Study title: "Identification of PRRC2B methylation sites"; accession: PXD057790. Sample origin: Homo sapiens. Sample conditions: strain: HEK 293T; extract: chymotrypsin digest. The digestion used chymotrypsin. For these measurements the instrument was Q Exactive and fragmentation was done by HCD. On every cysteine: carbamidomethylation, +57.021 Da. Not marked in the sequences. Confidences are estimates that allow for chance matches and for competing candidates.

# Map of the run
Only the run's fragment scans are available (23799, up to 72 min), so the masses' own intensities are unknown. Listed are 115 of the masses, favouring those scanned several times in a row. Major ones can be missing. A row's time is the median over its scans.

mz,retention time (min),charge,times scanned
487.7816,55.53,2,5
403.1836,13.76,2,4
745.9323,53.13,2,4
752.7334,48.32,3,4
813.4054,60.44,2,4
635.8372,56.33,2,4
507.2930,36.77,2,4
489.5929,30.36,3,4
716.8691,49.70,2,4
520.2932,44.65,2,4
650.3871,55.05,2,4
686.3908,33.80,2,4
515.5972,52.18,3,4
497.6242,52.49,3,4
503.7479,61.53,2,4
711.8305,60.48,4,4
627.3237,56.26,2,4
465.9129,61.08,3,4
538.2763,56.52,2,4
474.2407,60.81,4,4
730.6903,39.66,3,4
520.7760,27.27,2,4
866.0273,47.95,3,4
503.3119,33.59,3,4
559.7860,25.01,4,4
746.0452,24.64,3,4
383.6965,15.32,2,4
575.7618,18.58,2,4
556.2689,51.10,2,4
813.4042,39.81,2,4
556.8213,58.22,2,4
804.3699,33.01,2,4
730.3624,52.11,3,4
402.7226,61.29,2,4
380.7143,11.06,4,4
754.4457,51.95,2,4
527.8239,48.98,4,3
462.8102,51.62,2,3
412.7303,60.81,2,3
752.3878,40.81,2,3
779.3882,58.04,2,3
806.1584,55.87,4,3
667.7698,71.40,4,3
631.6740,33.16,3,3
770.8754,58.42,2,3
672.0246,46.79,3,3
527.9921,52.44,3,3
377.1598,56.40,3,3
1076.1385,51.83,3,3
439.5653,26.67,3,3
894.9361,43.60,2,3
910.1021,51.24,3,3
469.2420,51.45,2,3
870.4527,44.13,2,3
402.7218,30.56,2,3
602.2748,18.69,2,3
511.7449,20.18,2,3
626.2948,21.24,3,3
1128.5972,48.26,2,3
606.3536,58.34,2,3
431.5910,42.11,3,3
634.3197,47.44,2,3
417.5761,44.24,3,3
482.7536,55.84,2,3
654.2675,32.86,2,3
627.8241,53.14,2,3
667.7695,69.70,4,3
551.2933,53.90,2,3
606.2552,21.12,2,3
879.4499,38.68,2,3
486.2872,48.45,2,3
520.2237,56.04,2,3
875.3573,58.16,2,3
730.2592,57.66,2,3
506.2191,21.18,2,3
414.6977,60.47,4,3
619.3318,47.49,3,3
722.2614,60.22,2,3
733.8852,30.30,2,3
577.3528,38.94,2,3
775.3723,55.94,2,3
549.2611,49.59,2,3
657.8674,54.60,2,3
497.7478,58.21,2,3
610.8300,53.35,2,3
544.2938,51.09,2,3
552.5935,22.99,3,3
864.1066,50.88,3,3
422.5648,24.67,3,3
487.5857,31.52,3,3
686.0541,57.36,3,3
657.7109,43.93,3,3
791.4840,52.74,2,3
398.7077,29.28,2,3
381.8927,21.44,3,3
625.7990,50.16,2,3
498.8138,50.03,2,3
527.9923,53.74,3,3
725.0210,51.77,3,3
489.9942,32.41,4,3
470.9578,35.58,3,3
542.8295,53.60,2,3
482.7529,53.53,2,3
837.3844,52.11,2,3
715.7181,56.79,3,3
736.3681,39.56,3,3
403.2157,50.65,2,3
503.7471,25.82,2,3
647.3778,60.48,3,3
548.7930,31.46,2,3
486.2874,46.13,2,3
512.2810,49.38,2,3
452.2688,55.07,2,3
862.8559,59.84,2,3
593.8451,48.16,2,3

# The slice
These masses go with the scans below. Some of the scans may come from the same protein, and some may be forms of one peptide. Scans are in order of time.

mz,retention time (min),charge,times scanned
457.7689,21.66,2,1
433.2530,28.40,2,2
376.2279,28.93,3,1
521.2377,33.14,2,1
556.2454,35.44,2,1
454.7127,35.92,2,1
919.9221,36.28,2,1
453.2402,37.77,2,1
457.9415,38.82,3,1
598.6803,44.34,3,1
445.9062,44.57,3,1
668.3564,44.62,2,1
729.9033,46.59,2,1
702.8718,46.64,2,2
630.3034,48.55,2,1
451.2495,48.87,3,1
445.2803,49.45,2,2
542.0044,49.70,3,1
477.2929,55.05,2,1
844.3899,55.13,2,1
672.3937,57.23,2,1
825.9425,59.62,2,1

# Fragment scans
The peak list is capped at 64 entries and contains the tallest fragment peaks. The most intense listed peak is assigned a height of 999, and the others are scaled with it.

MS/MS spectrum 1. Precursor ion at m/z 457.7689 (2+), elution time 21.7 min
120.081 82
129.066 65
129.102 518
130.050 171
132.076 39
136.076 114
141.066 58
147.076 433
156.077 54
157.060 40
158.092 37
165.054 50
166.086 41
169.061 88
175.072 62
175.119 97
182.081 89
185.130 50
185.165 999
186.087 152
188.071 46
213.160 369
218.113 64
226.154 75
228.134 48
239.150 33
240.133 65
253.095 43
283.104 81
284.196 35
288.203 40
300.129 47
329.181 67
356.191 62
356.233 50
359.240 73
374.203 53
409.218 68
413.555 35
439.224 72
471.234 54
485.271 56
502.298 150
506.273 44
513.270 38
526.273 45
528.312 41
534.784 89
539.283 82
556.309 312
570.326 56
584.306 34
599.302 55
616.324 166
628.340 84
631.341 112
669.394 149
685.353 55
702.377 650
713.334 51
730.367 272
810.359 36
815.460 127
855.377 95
Rank 1: VLAEKQVQ [high]
From: Activating signal cointegrator 1 complex subunit 3 (ASCC3, Q8N3C0)
Fragment annotation: 147.076 -> y1, 374.203 -> y3, 502.298 -> y4, 631.341 -> y5, 702.377 -> y6, 815.460 -> y7, 213.160 -> b2, 284.196 -> b3, 669.394 -> b6, 129.066 -> y1-H2O, 130.050 -> y1-NH3, 228.134 -> y2-H2O, 356.191 -> y3-H2O, 485.271 -> y4-NH3, 685.353 -> y6-NH3, 185.165 -> a2, 185.130 -> internal LA, 329.181 -> internal AEK

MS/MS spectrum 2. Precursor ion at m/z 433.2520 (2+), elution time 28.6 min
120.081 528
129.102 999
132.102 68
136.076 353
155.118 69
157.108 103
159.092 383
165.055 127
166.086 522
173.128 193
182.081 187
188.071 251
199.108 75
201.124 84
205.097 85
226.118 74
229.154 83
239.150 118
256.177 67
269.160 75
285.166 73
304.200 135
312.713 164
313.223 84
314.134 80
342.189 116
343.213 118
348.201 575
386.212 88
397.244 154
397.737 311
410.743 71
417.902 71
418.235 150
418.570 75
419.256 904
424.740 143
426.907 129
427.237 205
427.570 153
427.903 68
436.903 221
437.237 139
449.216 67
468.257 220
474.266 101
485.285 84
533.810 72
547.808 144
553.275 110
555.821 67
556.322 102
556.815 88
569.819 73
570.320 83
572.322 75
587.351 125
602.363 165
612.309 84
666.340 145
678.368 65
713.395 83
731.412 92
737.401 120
Rank 1: unidentified

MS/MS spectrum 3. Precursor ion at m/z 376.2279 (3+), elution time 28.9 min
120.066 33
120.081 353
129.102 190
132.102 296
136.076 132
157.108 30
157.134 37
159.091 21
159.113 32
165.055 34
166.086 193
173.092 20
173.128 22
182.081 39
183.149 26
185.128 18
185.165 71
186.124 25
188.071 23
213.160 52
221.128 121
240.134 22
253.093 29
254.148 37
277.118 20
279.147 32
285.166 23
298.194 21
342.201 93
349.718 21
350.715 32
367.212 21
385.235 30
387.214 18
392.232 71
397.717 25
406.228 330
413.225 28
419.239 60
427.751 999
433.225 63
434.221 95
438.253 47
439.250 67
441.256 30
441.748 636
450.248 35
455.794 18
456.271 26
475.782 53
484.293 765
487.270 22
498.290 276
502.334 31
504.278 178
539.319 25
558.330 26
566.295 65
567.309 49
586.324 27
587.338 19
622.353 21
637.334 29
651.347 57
Rank 1: RIQREQALL [fairly high]
From: Activating signal cointegrator 1 complex subunit 3 (ASCC3, Q8N3C0)
Fragment annotation: 132.102 -> y1, 342.201 -> b5^2, 406.228 -> b6^2, 441.748 -> b7^2, 498.290 -> b8^2, 397.717 -> b6-NH3^2

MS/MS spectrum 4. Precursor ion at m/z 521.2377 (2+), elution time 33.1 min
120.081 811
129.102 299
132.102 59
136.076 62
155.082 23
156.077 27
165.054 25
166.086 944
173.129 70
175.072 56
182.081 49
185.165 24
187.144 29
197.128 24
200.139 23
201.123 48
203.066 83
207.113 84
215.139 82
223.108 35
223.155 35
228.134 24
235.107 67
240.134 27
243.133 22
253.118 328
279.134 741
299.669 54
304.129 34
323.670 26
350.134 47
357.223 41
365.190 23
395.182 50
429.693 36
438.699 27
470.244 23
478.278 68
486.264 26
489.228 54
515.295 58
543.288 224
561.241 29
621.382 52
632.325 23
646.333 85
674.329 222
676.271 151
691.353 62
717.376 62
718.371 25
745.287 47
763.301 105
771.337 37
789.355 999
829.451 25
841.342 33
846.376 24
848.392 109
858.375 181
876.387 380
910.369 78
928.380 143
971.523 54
Rank 1: ISRGEMDSF [high]
From: Activating signal cointegrator 1 complex subunit 3 (ASCC3, Q8N3C0)
Fragment annotation: 166.086 -> y1, 253.118 -> y2, 928.380 -> y8, 201.123 -> b2, 357.223 -> b3, 543.288 -> b5, 674.329 -> b6, 789.355 -> b7, 395.182 -> b7^2, 876.387 -> b8, 438.699 -> b8^2, 235.107 -> y2-H2O, 350.134 -> y3-H2O, 910.369 -> y8-H2O, 858.375 -> b8-H2O, 429.693 -> b8-H2O^2, 173.129 -> a2, 515.295 -> a5, 646.333 -> a6, 848.392 -> a8, 175.072 -> internal DS-CO, 203.066 -> internal DS, 120.081 -> immonium F

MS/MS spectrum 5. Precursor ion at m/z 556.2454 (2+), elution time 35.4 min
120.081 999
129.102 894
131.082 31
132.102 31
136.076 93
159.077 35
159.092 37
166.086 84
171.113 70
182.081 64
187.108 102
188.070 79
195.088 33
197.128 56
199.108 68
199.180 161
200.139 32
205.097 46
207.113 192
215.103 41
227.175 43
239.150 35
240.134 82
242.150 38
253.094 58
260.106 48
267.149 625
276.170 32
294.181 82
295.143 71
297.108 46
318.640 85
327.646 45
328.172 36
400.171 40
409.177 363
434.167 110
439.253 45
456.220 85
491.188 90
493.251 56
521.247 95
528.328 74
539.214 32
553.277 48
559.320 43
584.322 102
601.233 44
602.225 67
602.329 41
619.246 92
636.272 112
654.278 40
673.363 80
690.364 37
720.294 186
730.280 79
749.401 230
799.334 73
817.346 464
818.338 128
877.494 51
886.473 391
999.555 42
Rank 1: FFPTQGHDY [high]
From: Activating signal cointegrator 1 complex subunit 3 (ASCC3, Q8N3C0)
Fragment annotation: 182.081 -> y1, 297.108 -> y2, 434.167 -> y3, 491.188 -> y4, 619.246 -> y5, 720.294 -> y6, 817.346 -> y7, 409.177 -> y7^2, 295.143 -> b2, 601.233 -> y5-H2O, 602.225 -> y5-NH3, 799.334 -> y7-H2O, 400.171 -> y7-H2O^2, 267.149 -> a2, 171.113 -> internal PT-CO, 195.088 -> internal GH, 199.108 -> internal PT, 253.094 -> internal HD, 521.247 -> internal PTQGH, 636.272 -> internal PTQGHD, 120.081 -> immonium F, 136.076 -> immonium Y
Probable co-eluting peptide: SFKPVMQKF (2+), giving 166.086 -> y1, 294.181 -> y2, 553.277 -> y4, 559.320 -> b5, 690.364 -> b6, 749.401 -> y6, 877.494 -> y7

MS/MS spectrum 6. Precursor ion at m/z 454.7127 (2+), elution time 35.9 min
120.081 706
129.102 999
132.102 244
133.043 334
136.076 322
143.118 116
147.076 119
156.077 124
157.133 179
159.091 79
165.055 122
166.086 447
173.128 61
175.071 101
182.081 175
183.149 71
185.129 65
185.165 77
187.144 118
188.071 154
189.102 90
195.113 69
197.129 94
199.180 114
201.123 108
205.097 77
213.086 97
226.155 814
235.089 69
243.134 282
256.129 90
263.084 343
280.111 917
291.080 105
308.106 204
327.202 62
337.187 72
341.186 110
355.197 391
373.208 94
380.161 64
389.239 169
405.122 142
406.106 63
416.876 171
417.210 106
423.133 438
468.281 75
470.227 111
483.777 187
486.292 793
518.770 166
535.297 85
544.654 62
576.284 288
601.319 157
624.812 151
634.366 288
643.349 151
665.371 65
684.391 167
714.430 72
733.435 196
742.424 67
Rank 1: CFDPKEL [high]
From: Activating signal cointegrator 1 complex subunit 3 (ASCC3, Q8N3C0)
Fragment annotation: 132.102 -> y1, 389.239 -> y3, 486.292 -> y4, 601.319 -> y5, 308.106 -> b2, 423.133 -> b3, 243.134 -> y2-H2O, 468.281 -> y4-H2O, 405.122 -> b3-H2O, 380.161 -> b6-H2O^2, 133.043 -> a1, 280.111 -> a2, 337.187 -> internal PKE-H2O, 355.197 -> internal PKE, 470.227 -> internal DPKE, 120.081 -> immonium F

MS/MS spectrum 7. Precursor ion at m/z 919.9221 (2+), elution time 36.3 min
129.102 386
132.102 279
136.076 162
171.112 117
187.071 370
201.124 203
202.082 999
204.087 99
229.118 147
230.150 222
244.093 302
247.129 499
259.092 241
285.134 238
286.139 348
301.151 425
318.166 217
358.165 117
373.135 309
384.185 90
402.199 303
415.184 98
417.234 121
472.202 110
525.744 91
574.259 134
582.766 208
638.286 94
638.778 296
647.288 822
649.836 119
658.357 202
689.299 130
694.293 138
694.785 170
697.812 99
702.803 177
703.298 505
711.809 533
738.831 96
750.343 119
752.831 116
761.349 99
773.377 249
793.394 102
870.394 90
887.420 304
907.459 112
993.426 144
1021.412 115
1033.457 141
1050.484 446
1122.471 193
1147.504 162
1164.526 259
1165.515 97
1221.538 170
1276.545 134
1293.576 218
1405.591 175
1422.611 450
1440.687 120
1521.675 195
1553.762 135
Rank 1: SNVTKQDNYNEEVADL [high]
From: Activating signal cointegrator 1 complex subunit 3 (ASCC3, Q8N3C0)
Fragment annotation: 132.102 -> y1, 247.129 -> y2, 318.166 -> y3, 417.234 -> y4, 202.082 -> b2, 301.151 -> b3, 402.199 -> b4, 658.357 -> b6, 773.377 -> b7, 887.420 -> b8, 1050.484 -> b9, 525.744 -> b9^2, 1164.526 -> b10, 582.766 -> b10^2, 1293.576 -> b11, 647.288 -> b11^2, 1422.611 -> b12, 711.809 -> b12^2, 1521.675 -> b13, 761.349 -> b13^2, 229.118 -> y2-H2O, 384.185 -> b4-H2O, 870.394 -> b8-NH3, 1033.457 -> b9-NH3, 1147.504 -> b10-NH3, 574.259 -> b10-NH3^2, 1276.545 -> b11-NH3, 638.286 -> b11-H2O^2, 638.778 -> b11-NH3^2, 1405.591 -> b12-NH3, 702.803 -> b12-H2O^2, 703.298 -> b12-NH3^2, 752.831 -> b13-NH3^2, 171.112 -> internal VA, 187.071 -> internal AD, 201.124 -> internal VT, 230.150 -> internal TK, 244.093 -> internal QD, 259.092 -> internal EE, 286.139 -> internal VAD, 373.135 -> internal NEE, 415.184 -> internal EVAD, 472.202 -> internal NEEV, 136.076 -> immonium Y

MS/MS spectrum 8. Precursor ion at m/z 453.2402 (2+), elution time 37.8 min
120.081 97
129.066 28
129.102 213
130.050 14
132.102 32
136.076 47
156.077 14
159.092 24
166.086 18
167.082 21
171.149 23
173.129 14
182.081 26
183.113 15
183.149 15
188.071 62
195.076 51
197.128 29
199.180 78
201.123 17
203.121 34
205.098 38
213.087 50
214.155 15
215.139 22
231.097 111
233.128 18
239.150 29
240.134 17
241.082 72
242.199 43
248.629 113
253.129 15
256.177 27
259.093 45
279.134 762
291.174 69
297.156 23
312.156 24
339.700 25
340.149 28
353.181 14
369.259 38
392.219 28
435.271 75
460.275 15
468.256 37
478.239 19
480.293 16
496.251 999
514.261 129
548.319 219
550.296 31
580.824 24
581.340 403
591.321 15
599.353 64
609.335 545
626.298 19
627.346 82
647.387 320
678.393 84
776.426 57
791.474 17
Rank 1: EEVRIPY [high]
From: Activating signal cointegrator 1 complex subunit 3 (ASCC3, Q8N3C0)
Fragment annotation: 182.081 -> y1, 279.134 -> y2, 392.219 -> y3, 548.319 -> y4, 647.387 -> y5, 776.426 -> y6, 259.093 -> b2, 514.261 -> b4, 627.346 -> b5, 241.082 -> b2-H2O, 340.149 -> b3-H2O, 496.251 -> b4-H2O, 248.629 -> b4-H2O^2, 609.335 -> b5-H2O, 231.097 -> a2, 599.353 -> a5, 256.177 -> internal VR, 369.259 -> internal VRI, 136.076 -> immonium Y

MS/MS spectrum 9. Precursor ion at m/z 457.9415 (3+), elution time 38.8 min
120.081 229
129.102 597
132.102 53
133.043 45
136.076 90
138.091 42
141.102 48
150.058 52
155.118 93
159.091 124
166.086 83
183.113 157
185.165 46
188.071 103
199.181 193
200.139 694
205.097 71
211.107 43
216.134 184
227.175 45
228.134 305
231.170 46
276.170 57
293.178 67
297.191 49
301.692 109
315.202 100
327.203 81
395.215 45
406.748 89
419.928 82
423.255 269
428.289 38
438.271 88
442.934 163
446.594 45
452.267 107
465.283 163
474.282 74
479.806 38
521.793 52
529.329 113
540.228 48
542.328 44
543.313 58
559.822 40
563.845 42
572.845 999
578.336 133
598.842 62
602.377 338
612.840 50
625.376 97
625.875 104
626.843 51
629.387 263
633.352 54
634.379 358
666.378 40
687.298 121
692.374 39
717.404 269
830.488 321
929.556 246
Rank 1: NLSKVIDKRLW [high]
From: Activating signal cointegrator 1 complex subunit 3 (ASCC3, Q8N3C0)
Fragment annotation: 205.097 -> y1, 474.282 -> y3, 602.377 -> y4, 301.692 -> y4^2, 717.404 -> y5, 830.488 -> y6, 929.556 -> y7, 465.283 -> y7^2, 529.329 -> y8^2, 572.845 -> y9^2, 629.387 -> y10^2, 419.928 -> y10^3, 228.134 -> b2, 542.328 -> b5, 293.178 -> y4-NH3^2, 563.845 -> y9-H2O^2, 211.107 -> b2-NH3, 200.139 -> a2, 452.267 -> precursor-NH3^3, 216.134 -> internal SK, 297.191 -> internal SKV-H2O, 315.202 -> internal SKV, 428.289 -> internal LSKV, 159.091 -> immonium W

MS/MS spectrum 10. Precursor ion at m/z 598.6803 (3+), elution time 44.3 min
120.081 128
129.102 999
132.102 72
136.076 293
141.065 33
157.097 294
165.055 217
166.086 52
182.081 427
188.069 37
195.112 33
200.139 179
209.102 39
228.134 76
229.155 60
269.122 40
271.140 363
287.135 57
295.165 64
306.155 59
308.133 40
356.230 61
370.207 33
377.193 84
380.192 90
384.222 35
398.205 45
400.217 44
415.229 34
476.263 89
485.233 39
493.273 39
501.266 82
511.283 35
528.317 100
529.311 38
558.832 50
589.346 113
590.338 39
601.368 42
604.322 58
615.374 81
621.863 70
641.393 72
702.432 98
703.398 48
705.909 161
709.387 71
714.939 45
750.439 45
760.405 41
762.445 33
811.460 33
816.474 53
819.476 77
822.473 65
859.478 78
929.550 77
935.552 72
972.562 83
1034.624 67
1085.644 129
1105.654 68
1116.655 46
Rank 1: GVNLPAHAVIIKGTQIY [high]
From: Activating signal cointegrator 1 complex subunit 3 (ASCC3, Q8N3C0)
Fragment annotation: 182.081 -> y1, 295.165 -> y2, 709.387 -> y6, 822.473 -> y7, 935.552 -> y8, 1034.624 -> y9, 1105.654 -> y10, 621.863 -> y11^2, 705.909 -> y13^2, 762.445 -> y14^2, 819.476 -> y15^2, 157.097 -> b2, 271.140 -> b3, 384.222 -> b4, 760.405 -> b8, 859.478 -> b9, 972.562 -> b10, 1085.644 -> b11, 750.439 -> b15^2, 129.102 -> a2, 356.230 -> a4, 200.139 -> internal NL-CO, 209.102 -> internal AH, 228.134 -> internal NL, 269.122 -> internal GTQ-H2O, 287.135 -> internal GTQ, 306.155 -> internal PAH, 377.193 -> internal PAHA, 400.217 -> internal GTQI, 415.229 -> internal KGTQ, 476.263 -> internal PAHAV, 589.346 -> internal PAHAVI, 136.076 -> immonium Y

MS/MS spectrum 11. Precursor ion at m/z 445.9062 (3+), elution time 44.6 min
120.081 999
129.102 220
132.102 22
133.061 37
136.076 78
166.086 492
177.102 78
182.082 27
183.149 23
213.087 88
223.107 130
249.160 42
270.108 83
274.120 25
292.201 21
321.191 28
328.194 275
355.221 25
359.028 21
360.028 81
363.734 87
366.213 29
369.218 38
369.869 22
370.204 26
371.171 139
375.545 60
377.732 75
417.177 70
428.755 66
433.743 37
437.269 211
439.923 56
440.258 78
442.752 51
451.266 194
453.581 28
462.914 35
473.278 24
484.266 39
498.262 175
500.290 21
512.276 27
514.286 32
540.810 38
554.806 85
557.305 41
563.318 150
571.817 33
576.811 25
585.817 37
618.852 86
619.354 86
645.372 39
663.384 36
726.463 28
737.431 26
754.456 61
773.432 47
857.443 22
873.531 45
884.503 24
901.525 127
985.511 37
Rank 1: KQVRELFPDGF [high]
From: Activating signal cointegrator 1 complex subunit 3 (ASCC3, Q8N3C0)
Fragment annotation: 166.086 -> y1, 223.107 -> y2, 321.191 -> b5^2, 754.456 -> b6, 377.732 -> b6^2, 901.525 -> b7, 451.266 -> b7^2, 557.305 -> b9^2, 585.817 -> b10^2, 417.177 -> y4-H2O, 120.081 -> b2-H2O^2, 737.431 -> b6-NH3, 369.218 -> b6-NH3^2, 884.503 -> b7-NH3, 442.752 -> b7-NH3^2, 576.811 -> b10-H2O^2, 726.463 -> a6, 873.531 -> a7, 213.087 -> internal PD, 270.108 -> internal PDG

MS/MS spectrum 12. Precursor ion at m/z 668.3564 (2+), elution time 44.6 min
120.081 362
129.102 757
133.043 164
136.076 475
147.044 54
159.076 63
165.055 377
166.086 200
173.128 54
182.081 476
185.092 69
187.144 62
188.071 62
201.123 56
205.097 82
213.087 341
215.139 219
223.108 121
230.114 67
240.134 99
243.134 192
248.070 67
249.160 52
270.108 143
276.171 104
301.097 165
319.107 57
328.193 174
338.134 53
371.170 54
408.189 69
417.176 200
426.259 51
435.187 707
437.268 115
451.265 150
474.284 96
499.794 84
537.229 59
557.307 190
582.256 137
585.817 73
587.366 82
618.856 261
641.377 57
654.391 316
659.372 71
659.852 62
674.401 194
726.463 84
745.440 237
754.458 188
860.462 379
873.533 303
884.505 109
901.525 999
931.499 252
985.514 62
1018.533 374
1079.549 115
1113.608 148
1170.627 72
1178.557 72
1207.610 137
Same neutral mass as scan 11, in a different charge state and at about the same time. Shared peaks include that scan's b6, b7, b7^2, b9^2, b10^2, y1 and y2.
Rank 1: KQVRELFPDGF [high]
From: Activating signal cointegrator 1 complex subunit 3 (ASCC3, Q8N3C0)
Fragment annotation: 166.086 -> y1, 223.108 -> y2, 338.134 -> y3, 435.187 -> y4, 582.256 -> y5, 1079.549 -> y9, 1207.610 -> y10, 641.377 -> b5, 754.458 -> b6, 901.525 -> b7, 451.265 -> b7^2, 499.794 -> b8^2, 1113.608 -> b9, 557.307 -> b9^2, 1170.627 -> b10, 585.817 -> b10^2, 205.097 -> y2-H2O, 417.176 -> y4-H2O, 240.134 -> b2-NH3, 884.505 -> b7-NH3, 726.463 -> a6, 873.533 -> a7, 270.108 -> internal PDG, 120.081 -> immonium F

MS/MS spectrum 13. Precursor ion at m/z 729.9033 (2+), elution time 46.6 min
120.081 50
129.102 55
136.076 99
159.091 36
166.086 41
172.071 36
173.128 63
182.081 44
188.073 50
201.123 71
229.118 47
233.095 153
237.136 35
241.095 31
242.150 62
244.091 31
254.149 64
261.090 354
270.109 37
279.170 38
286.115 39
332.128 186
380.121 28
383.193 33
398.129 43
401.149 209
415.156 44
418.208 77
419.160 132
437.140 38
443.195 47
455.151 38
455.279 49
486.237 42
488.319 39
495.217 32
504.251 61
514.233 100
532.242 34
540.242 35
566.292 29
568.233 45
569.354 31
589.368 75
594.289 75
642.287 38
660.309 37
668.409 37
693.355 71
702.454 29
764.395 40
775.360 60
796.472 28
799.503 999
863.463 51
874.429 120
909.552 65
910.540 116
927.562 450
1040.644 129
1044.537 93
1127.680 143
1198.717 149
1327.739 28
Rank 1: MEASIQPITRTVL [high]
From: Activating signal cointegrator 1 complex subunit 3 (ASCC3, Q8N3C0)
Fragment annotation: 488.319 -> y4, 589.368 -> y5, 702.454 -> y6, 799.503 -> y7, 927.562 -> y8, 1040.644 -> y9, 1127.680 -> y10, 1198.717 -> y11, 261.090 -> b2, 332.128 -> b3, 419.160 -> b4, 532.242 -> b5, 660.309 -> b6, 909.552 -> y8-H2O, 910.540 -> y8-NH3, 455.279 -> y8-H2O^2, 401.149 -> b4-H2O, 514.233 -> b5-H2O, 642.287 -> b6-H2O, 233.095 -> a2, 504.251 -> a5, 173.128 -> internal SI-CO, 201.123 -> internal SI, 242.150 -> internal IQ, 668.409 -> internal PITRTV

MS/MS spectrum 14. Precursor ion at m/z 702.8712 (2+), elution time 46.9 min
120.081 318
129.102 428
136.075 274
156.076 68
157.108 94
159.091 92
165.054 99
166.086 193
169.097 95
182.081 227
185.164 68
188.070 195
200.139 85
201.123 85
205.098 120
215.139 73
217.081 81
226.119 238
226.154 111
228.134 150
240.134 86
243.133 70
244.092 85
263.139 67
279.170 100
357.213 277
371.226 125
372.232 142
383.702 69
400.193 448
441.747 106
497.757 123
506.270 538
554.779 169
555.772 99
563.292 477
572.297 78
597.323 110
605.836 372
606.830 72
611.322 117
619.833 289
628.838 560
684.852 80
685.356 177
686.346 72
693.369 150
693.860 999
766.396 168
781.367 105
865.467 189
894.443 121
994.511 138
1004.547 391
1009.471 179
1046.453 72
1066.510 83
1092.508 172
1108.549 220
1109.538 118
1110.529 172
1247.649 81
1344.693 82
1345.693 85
Rank 1: RQDRNLVENLF via the M+1 peak [fairly high]
From: Activating signal cointegrator 1 complex subunit 3 (ASCC3, Q8N3C0)
Fragment annotation: 166.086 -> y1, 279.170 -> y2, 1004.547 -> y8, 400.193 -> b3, 441.747 -> b7^2, 506.270 -> b8^2, 563.292 -> b9^2, 619.833 -> b10^2, 766.396 -> b6-NH3, 383.702 -> b6-NH3^2, 865.467 -> b7-NH3, 994.511 -> b8-NH3, 497.757 -> b8-NH3^2, 1108.549 -> b9-NH3, 554.779 -> b9-NH3^2, 611.322 -> b10-NH3^2, 693.369 -> precursor-H2O^2, 693.860 -> precursor-NH3^2, 200.139 -> internal NL-CO, 228.134 -> internal NL, 244.092 -> internal QD, 120.081 -> immonium F

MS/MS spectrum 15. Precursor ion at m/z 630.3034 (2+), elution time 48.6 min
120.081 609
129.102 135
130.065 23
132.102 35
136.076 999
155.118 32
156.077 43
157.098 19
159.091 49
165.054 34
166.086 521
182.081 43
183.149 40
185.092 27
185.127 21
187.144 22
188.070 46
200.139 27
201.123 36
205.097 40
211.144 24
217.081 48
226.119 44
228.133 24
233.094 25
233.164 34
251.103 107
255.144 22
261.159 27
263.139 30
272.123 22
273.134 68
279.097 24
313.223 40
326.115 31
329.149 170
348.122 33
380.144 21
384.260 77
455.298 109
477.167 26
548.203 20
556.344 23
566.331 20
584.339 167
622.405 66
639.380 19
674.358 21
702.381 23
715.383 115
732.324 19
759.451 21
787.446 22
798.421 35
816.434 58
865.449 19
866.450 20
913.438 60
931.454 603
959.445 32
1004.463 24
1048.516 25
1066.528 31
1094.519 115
Rank 1: KALAAEMTDYF [high]
From: Activating signal cointegrator 1 complex subunit 3 (ASCC3, Q8N3C0)
Fragment annotation: 166.086 -> y1, 329.149 -> y2, 200.139 -> b2, 313.223 -> b3, 384.260 -> b4, 455.298 -> b5, 584.339 -> b6, 715.383 -> b7, 816.434 -> b8, 931.454 -> b9, 1094.519 -> b10, 566.331 -> b6-H2O, 798.421 -> b8-H2O, 913.438 -> b9-H2O, 556.344 -> a6, 1066.528 -> a10, 185.127 -> internal AL, 217.081 -> internal TD, 233.094 -> internal MT, 251.103 -> internal DY-CO, 272.123 -> internal AAE, 279.097 -> internal DY, 348.122 -> internal MTD, 380.144 -> internal TDY, 477.167 -> internal EMTD, 120.081 -> immonium F, 136.076 -> immonium Y

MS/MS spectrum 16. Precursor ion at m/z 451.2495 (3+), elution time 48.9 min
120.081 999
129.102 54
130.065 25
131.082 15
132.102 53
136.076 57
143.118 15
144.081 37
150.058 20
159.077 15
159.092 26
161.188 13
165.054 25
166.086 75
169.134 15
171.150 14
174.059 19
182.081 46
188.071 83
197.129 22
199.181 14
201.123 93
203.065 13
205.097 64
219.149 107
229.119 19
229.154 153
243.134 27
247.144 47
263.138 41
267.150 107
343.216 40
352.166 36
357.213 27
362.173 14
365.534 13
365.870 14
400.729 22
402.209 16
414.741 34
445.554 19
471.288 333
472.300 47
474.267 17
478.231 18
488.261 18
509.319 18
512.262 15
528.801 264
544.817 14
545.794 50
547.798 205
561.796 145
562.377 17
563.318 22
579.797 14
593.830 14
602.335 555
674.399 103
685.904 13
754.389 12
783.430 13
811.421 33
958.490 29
Rank 1: FFDGRFRPVPL via the M+1 peak [high]
From: Activating signal cointegrator 1 complex subunit 3 (ASCC3, Q8N3C0)
Fragment annotation: 132.102 -> y1, 229.154 -> y2, 471.288 -> y8^2, 528.801 -> y9^2, 602.335 -> y10^2, 512.262 -> b8^2, 561.796 -> b9^2, 267.150 -> a2, 169.134 -> internal PV-CO, 197.129 -> internal PV, 120.081 -> immonium F

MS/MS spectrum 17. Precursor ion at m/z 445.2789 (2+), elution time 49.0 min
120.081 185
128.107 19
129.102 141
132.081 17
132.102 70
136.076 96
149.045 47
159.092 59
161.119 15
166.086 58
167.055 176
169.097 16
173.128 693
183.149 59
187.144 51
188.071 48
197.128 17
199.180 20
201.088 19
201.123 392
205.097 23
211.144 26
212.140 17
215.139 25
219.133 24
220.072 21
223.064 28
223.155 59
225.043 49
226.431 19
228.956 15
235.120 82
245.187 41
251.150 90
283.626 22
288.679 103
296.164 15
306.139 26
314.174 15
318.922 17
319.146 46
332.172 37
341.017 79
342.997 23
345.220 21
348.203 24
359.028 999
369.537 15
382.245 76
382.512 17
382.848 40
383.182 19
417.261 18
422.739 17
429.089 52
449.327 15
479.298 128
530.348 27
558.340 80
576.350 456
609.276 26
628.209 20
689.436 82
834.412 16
Rank 1: SILPPHIL [high]
From: Activating signal cointegrator 1 complex subunit 3 (ASCC3, Q8N3C0) (or a close relative)
Fragment annotation: 132.102 -> y1, 245.187 -> y2, 382.245 -> y3, 479.298 -> y4, 576.350 -> y5, 288.679 -> y5^2, 689.436 -> y6, 345.220 -> y6^2, 201.123 -> b2, 173.128 -> a2, 332.172 -> internal PPH, 348.203 -> internal PHI

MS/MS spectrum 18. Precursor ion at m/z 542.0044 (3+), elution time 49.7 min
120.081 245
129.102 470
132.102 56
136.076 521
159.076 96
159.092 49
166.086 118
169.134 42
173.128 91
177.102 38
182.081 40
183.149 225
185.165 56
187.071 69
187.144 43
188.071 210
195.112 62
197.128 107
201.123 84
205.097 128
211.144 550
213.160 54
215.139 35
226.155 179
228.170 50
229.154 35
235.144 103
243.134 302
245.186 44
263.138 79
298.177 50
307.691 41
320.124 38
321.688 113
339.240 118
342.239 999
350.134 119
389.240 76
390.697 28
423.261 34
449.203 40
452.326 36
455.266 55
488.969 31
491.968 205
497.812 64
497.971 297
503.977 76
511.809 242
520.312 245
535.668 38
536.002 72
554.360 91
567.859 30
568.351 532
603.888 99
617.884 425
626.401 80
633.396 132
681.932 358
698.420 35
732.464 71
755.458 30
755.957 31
Rank 1: SRRLEPLGIIVKEL via the M+1 peak [high]
From: Activating signal cointegrator 1 complex subunit 3 (ASCC3, Q8N3C0)
Fragment annotation: 132.102 -> y1, 389.240 -> y3, 321.688 -> b5^2, 455.266 -> b8^2, 511.809 -> b9^2, 568.351 -> b10^2, 617.884 -> b11^2, 681.932 -> b12^2, 243.134 -> y2-H2O, 535.668 -> precursor-H2O^3, 536.002 -> precursor-H2O^3 M+1

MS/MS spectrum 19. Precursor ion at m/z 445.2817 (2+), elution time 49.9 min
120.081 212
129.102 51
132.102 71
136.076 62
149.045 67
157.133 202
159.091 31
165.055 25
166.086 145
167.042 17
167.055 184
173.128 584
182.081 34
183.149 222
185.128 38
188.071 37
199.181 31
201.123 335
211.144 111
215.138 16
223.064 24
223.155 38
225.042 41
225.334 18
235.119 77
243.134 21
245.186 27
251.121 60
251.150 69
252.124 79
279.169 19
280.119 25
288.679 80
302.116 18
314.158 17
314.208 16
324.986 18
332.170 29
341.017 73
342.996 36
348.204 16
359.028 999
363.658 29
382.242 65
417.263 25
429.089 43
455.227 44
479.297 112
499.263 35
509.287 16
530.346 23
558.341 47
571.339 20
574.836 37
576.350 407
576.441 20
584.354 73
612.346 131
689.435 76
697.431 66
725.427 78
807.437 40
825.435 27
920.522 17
Same precursor as scan 17. Shared peaks include scan 17's b2, y1, y2, y3, y4, y5, y5^2 and y6.
Rank 1: SILPPHIL [fairly high]
From: Activating signal cointegrator 1 complex subunit 3 (ASCC3, Q8N3C0) (or a close relative)
Fragment annotation: 132.102 -> y1, 245.186 -> y2, 382.242 -> y3, 479.297 -> y4, 576.350 -> y5, 288.679 -> y5^2, 689.435 -> y6, 201.123 -> b2, 314.208 -> b3, 173.128 -> a2, 332.170 -> internal PPH, 348.204 -> internal PHI

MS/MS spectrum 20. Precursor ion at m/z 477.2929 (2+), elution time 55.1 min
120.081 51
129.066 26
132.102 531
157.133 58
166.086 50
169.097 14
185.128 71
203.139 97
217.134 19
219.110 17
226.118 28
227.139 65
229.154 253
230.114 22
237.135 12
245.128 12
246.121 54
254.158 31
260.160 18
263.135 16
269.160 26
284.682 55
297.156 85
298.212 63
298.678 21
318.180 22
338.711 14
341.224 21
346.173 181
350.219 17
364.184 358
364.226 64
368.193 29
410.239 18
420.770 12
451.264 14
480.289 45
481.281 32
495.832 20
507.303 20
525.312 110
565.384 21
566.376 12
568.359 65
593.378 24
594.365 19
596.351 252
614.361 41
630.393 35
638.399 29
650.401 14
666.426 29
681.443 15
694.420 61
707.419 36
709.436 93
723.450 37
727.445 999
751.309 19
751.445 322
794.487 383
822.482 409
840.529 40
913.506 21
Rank 1: [+42.0106]-ALPRLTGAL [high]
From: Activating signal cointegrator 1 complex subunit 3 (ASCC3, Q8N3C0)
Fragment annotation: 132.102 -> y1, 203.139 -> y2, 260.160 -> y3, 630.393 -> y6, 727.445 -> y7, 364.226 -> y7^2, 840.529 -> y8, 420.770 -> y8^2, 227.139 -> b2, 480.289 -> b4, 593.378 -> b5, 694.420 -> b6, 751.445 -> b7, 822.482 -> b8, 185.128 -> y2-H2O, 709.436 -> y7-H2O, 338.711 -> b6-H2O^2, 565.384 -> a5, 666.426 -> a6, 723.450 -> a7, 794.487 -> a8, 129.066 -> internal GA, 230.114 -> internal TGA, 525.312 -> internal PRLTG, 596.351 -> internal PRLTGA

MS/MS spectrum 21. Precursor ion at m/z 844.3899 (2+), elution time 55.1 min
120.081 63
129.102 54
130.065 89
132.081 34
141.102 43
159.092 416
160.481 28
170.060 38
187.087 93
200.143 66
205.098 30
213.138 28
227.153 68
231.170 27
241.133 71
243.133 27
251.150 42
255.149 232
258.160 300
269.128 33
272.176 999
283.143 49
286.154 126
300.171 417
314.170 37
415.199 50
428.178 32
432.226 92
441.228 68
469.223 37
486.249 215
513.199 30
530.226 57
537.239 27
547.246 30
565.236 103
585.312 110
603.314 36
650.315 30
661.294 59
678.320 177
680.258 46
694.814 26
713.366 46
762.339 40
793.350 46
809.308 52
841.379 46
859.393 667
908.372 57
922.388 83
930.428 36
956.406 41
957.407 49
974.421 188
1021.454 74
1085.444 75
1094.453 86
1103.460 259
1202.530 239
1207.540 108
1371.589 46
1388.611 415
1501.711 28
Rank 1: WIWVEDPTNDHIY [high]
From: Activating signal cointegrator 1 complex subunit 3 (ASCC3, Q8N3C0)
Fragment annotation: 432.226 -> y3, 547.246 -> y4, 661.294 -> y5, 762.339 -> y6, 859.393 -> y7, 974.421 -> y8, 1103.460 -> y9, 1202.530 -> y10, 1388.611 -> y11, 694.814 -> y11^2, 1501.711 -> y12, 300.171 -> b2, 486.249 -> b3, 585.312 -> b4, 841.379 -> y7-H2O, 956.406 -> y8-H2O, 1085.444 -> y9-H2O, 1371.589 -> y11-NH3, 272.176 -> a2, 251.150 -> internal HI, 258.160 -> internal WV-CO, 286.154 -> internal WV, 415.199 -> internal WVE, 428.178 -> internal DPTN, 530.226 -> internal WVED, 565.236 -> internal PTNDH, 678.320 -> internal PTNDHI, 159.092 -> immonium W, 957.407 -> y8-H2O M+1

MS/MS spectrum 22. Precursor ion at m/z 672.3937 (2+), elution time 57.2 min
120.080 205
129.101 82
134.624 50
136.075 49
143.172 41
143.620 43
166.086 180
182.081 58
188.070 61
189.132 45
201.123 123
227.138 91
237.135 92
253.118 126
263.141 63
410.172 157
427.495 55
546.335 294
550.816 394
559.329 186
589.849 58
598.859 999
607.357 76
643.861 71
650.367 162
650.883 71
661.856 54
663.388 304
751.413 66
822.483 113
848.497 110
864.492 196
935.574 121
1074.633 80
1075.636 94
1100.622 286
Relative to scan 20, this peptide measures about 390.20 Da heavier. The peaks in common include that scan's b2 and b8. Moved by the same mass, divided by the ion's charge: scan 20's y3 to 650.367 (y6 here), y7^2 to 559.329 (y10^2 here).
Rank 1: [+42.0106]-ALPRLTGALRSF [high]
From: Activating signal cointegrator 1 complex subunit 3 (ASCC3, Q8N3C0)
Fragment annotation: 166.086 -> y1, 253.118 -> y2, 650.367 -> y6, 751.413 -> y7, 864.492 -> y8, 559.329 -> y10^2, 227.138 -> b2, 822.483 -> b8, 935.574 -> b9, 546.335 -> b10^2, 589.849 -> b11^2, 1100.622 -> y10-NH3, 550.816 -> y10-NH3^2, 607.357 -> y11-NH3^2, 1074.633 -> b10-NH3, 663.388 -> precursor-H2O^2, 120.080 -> immonium F, 1075.636 -> b10-NH3 M+1

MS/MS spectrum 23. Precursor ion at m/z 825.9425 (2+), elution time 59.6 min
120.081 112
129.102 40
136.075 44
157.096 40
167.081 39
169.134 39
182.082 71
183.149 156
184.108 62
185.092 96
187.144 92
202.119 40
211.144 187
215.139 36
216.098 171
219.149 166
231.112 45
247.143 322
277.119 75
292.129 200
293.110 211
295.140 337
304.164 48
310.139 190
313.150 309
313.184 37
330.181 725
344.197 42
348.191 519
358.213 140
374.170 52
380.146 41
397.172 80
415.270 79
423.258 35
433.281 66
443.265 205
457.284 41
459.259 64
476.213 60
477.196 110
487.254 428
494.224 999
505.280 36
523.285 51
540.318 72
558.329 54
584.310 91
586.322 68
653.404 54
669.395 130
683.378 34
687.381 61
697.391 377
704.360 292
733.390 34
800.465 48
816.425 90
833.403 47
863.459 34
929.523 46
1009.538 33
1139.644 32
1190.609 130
Rank 1: VFTIPIFEPLPSQY [high]
From: Activating signal cointegrator 1 complex subunit 3 (ASCC3, Q8N3C0)
Fragment annotation: 182.082 -> y1, 310.139 -> y2, 397.172 -> y3, 494.224 -> y4, 704.360 -> y6, 833.403 -> y7, 1190.609 -> y10, 247.143 -> b2, 348.191 -> b3, 558.329 -> b5, 292.129 -> y2-H2O, 293.110 -> y2-NH3, 380.146 -> y3-NH3, 476.213 -> y4-H2O, 477.196 -> y4-NH3, 330.181 -> b3-H2O, 443.265 -> b4-H2O, 540.318 -> b5-H2O, 653.404 -> b6-H2O, 800.465 -> b7-H2O, 1139.644 -> b10-H2O, 219.149 -> a2, 157.096 -> internal PS-CO, 167.081 -> internal PS-H2O, 183.149 -> internal IP-CO, 185.092 -> internal PS, 187.144 -> internal TI-CO, 211.144 -> internal IP, 215.139 -> internal TI, 216.098 -> internal SQ, 277.119 -> internal FE, 295.140 -> internal PSQ-H2O, 313.150 -> internal PSQ, 358.213 -> internal PIF, 374.170 -> internal FEP, 459.259 -> internal FTIP, 487.254 -> internal PIFE, 523.285 -> internal PLPSQ, 584.310 -> internal PIFEP, 697.391 -> internal PIFEPL, 120.081 -> immonium F, 136.075 -> immonium Y

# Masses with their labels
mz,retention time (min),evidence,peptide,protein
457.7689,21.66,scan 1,VLAEKQVQ,ASCC3
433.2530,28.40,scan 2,unknown,-
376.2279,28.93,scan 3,RIQREQALL,ASCC3
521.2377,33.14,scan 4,ISRGEMDSF,ASCC3
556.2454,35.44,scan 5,FFPTQGHDY,ASCC3
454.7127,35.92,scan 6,CFDPKEL,ASCC3
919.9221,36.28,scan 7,SNVTKQDNYNEEVADL,ASCC3
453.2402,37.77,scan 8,EEVRIPY,ASCC3
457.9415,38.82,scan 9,NLSKVIDKRLW,ASCC3
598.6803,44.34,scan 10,GVNLPAHAVIIKGTQIY,ASCC3
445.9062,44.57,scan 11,KQVRELFPDGF,ASCC3
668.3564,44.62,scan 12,KQVRELFPDGF,ASCC3
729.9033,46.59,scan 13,MEASIQPITRTVL,ASCC3
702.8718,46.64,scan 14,RQDRNLVENLF via the M+1 peak,ASCC3
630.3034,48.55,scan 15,KALAAEMTDYF,ASCC3
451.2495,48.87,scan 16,FFDGRFRPVPL via the M+1 peak,ASCC3
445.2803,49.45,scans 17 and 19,SILPPHIL,ASCC3 (or a close relative)
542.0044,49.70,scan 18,SRRLEPLGIIVKEL via the M+1 peak,ASCC3
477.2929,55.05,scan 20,[+42.0106]-ALPRLTGAL,ASCC3
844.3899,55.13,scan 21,WIWVEDPTNDHIY,ASCC3
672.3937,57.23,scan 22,[+42.0106]-ALPRLTGALRSF,ASCC3
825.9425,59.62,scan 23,VFTIPIFEPLPSQY,ASCC3

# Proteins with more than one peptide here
- Scans 1, 3, 4, 5, 6, 7, 8, 9, 10, 11, 12, 13, 14, 15, 16, 17, 18, 19, 20, 21, 22 and 23: 20 peptides of Activating signal cointegrator 1 complex subunit 3 (ASCC3, Q8N3C0). These scans cover residues 2-29, 366-381, 439-445, 540-564, 671-681, 748-764, 769-779, 788-798, 815-831, 1065-1073, 1111-1121, 1131-1138, 1184-1196, 1221-1233 and 1254-1267 of its 2202 residues. 1 of the peptides could also come from a close relative.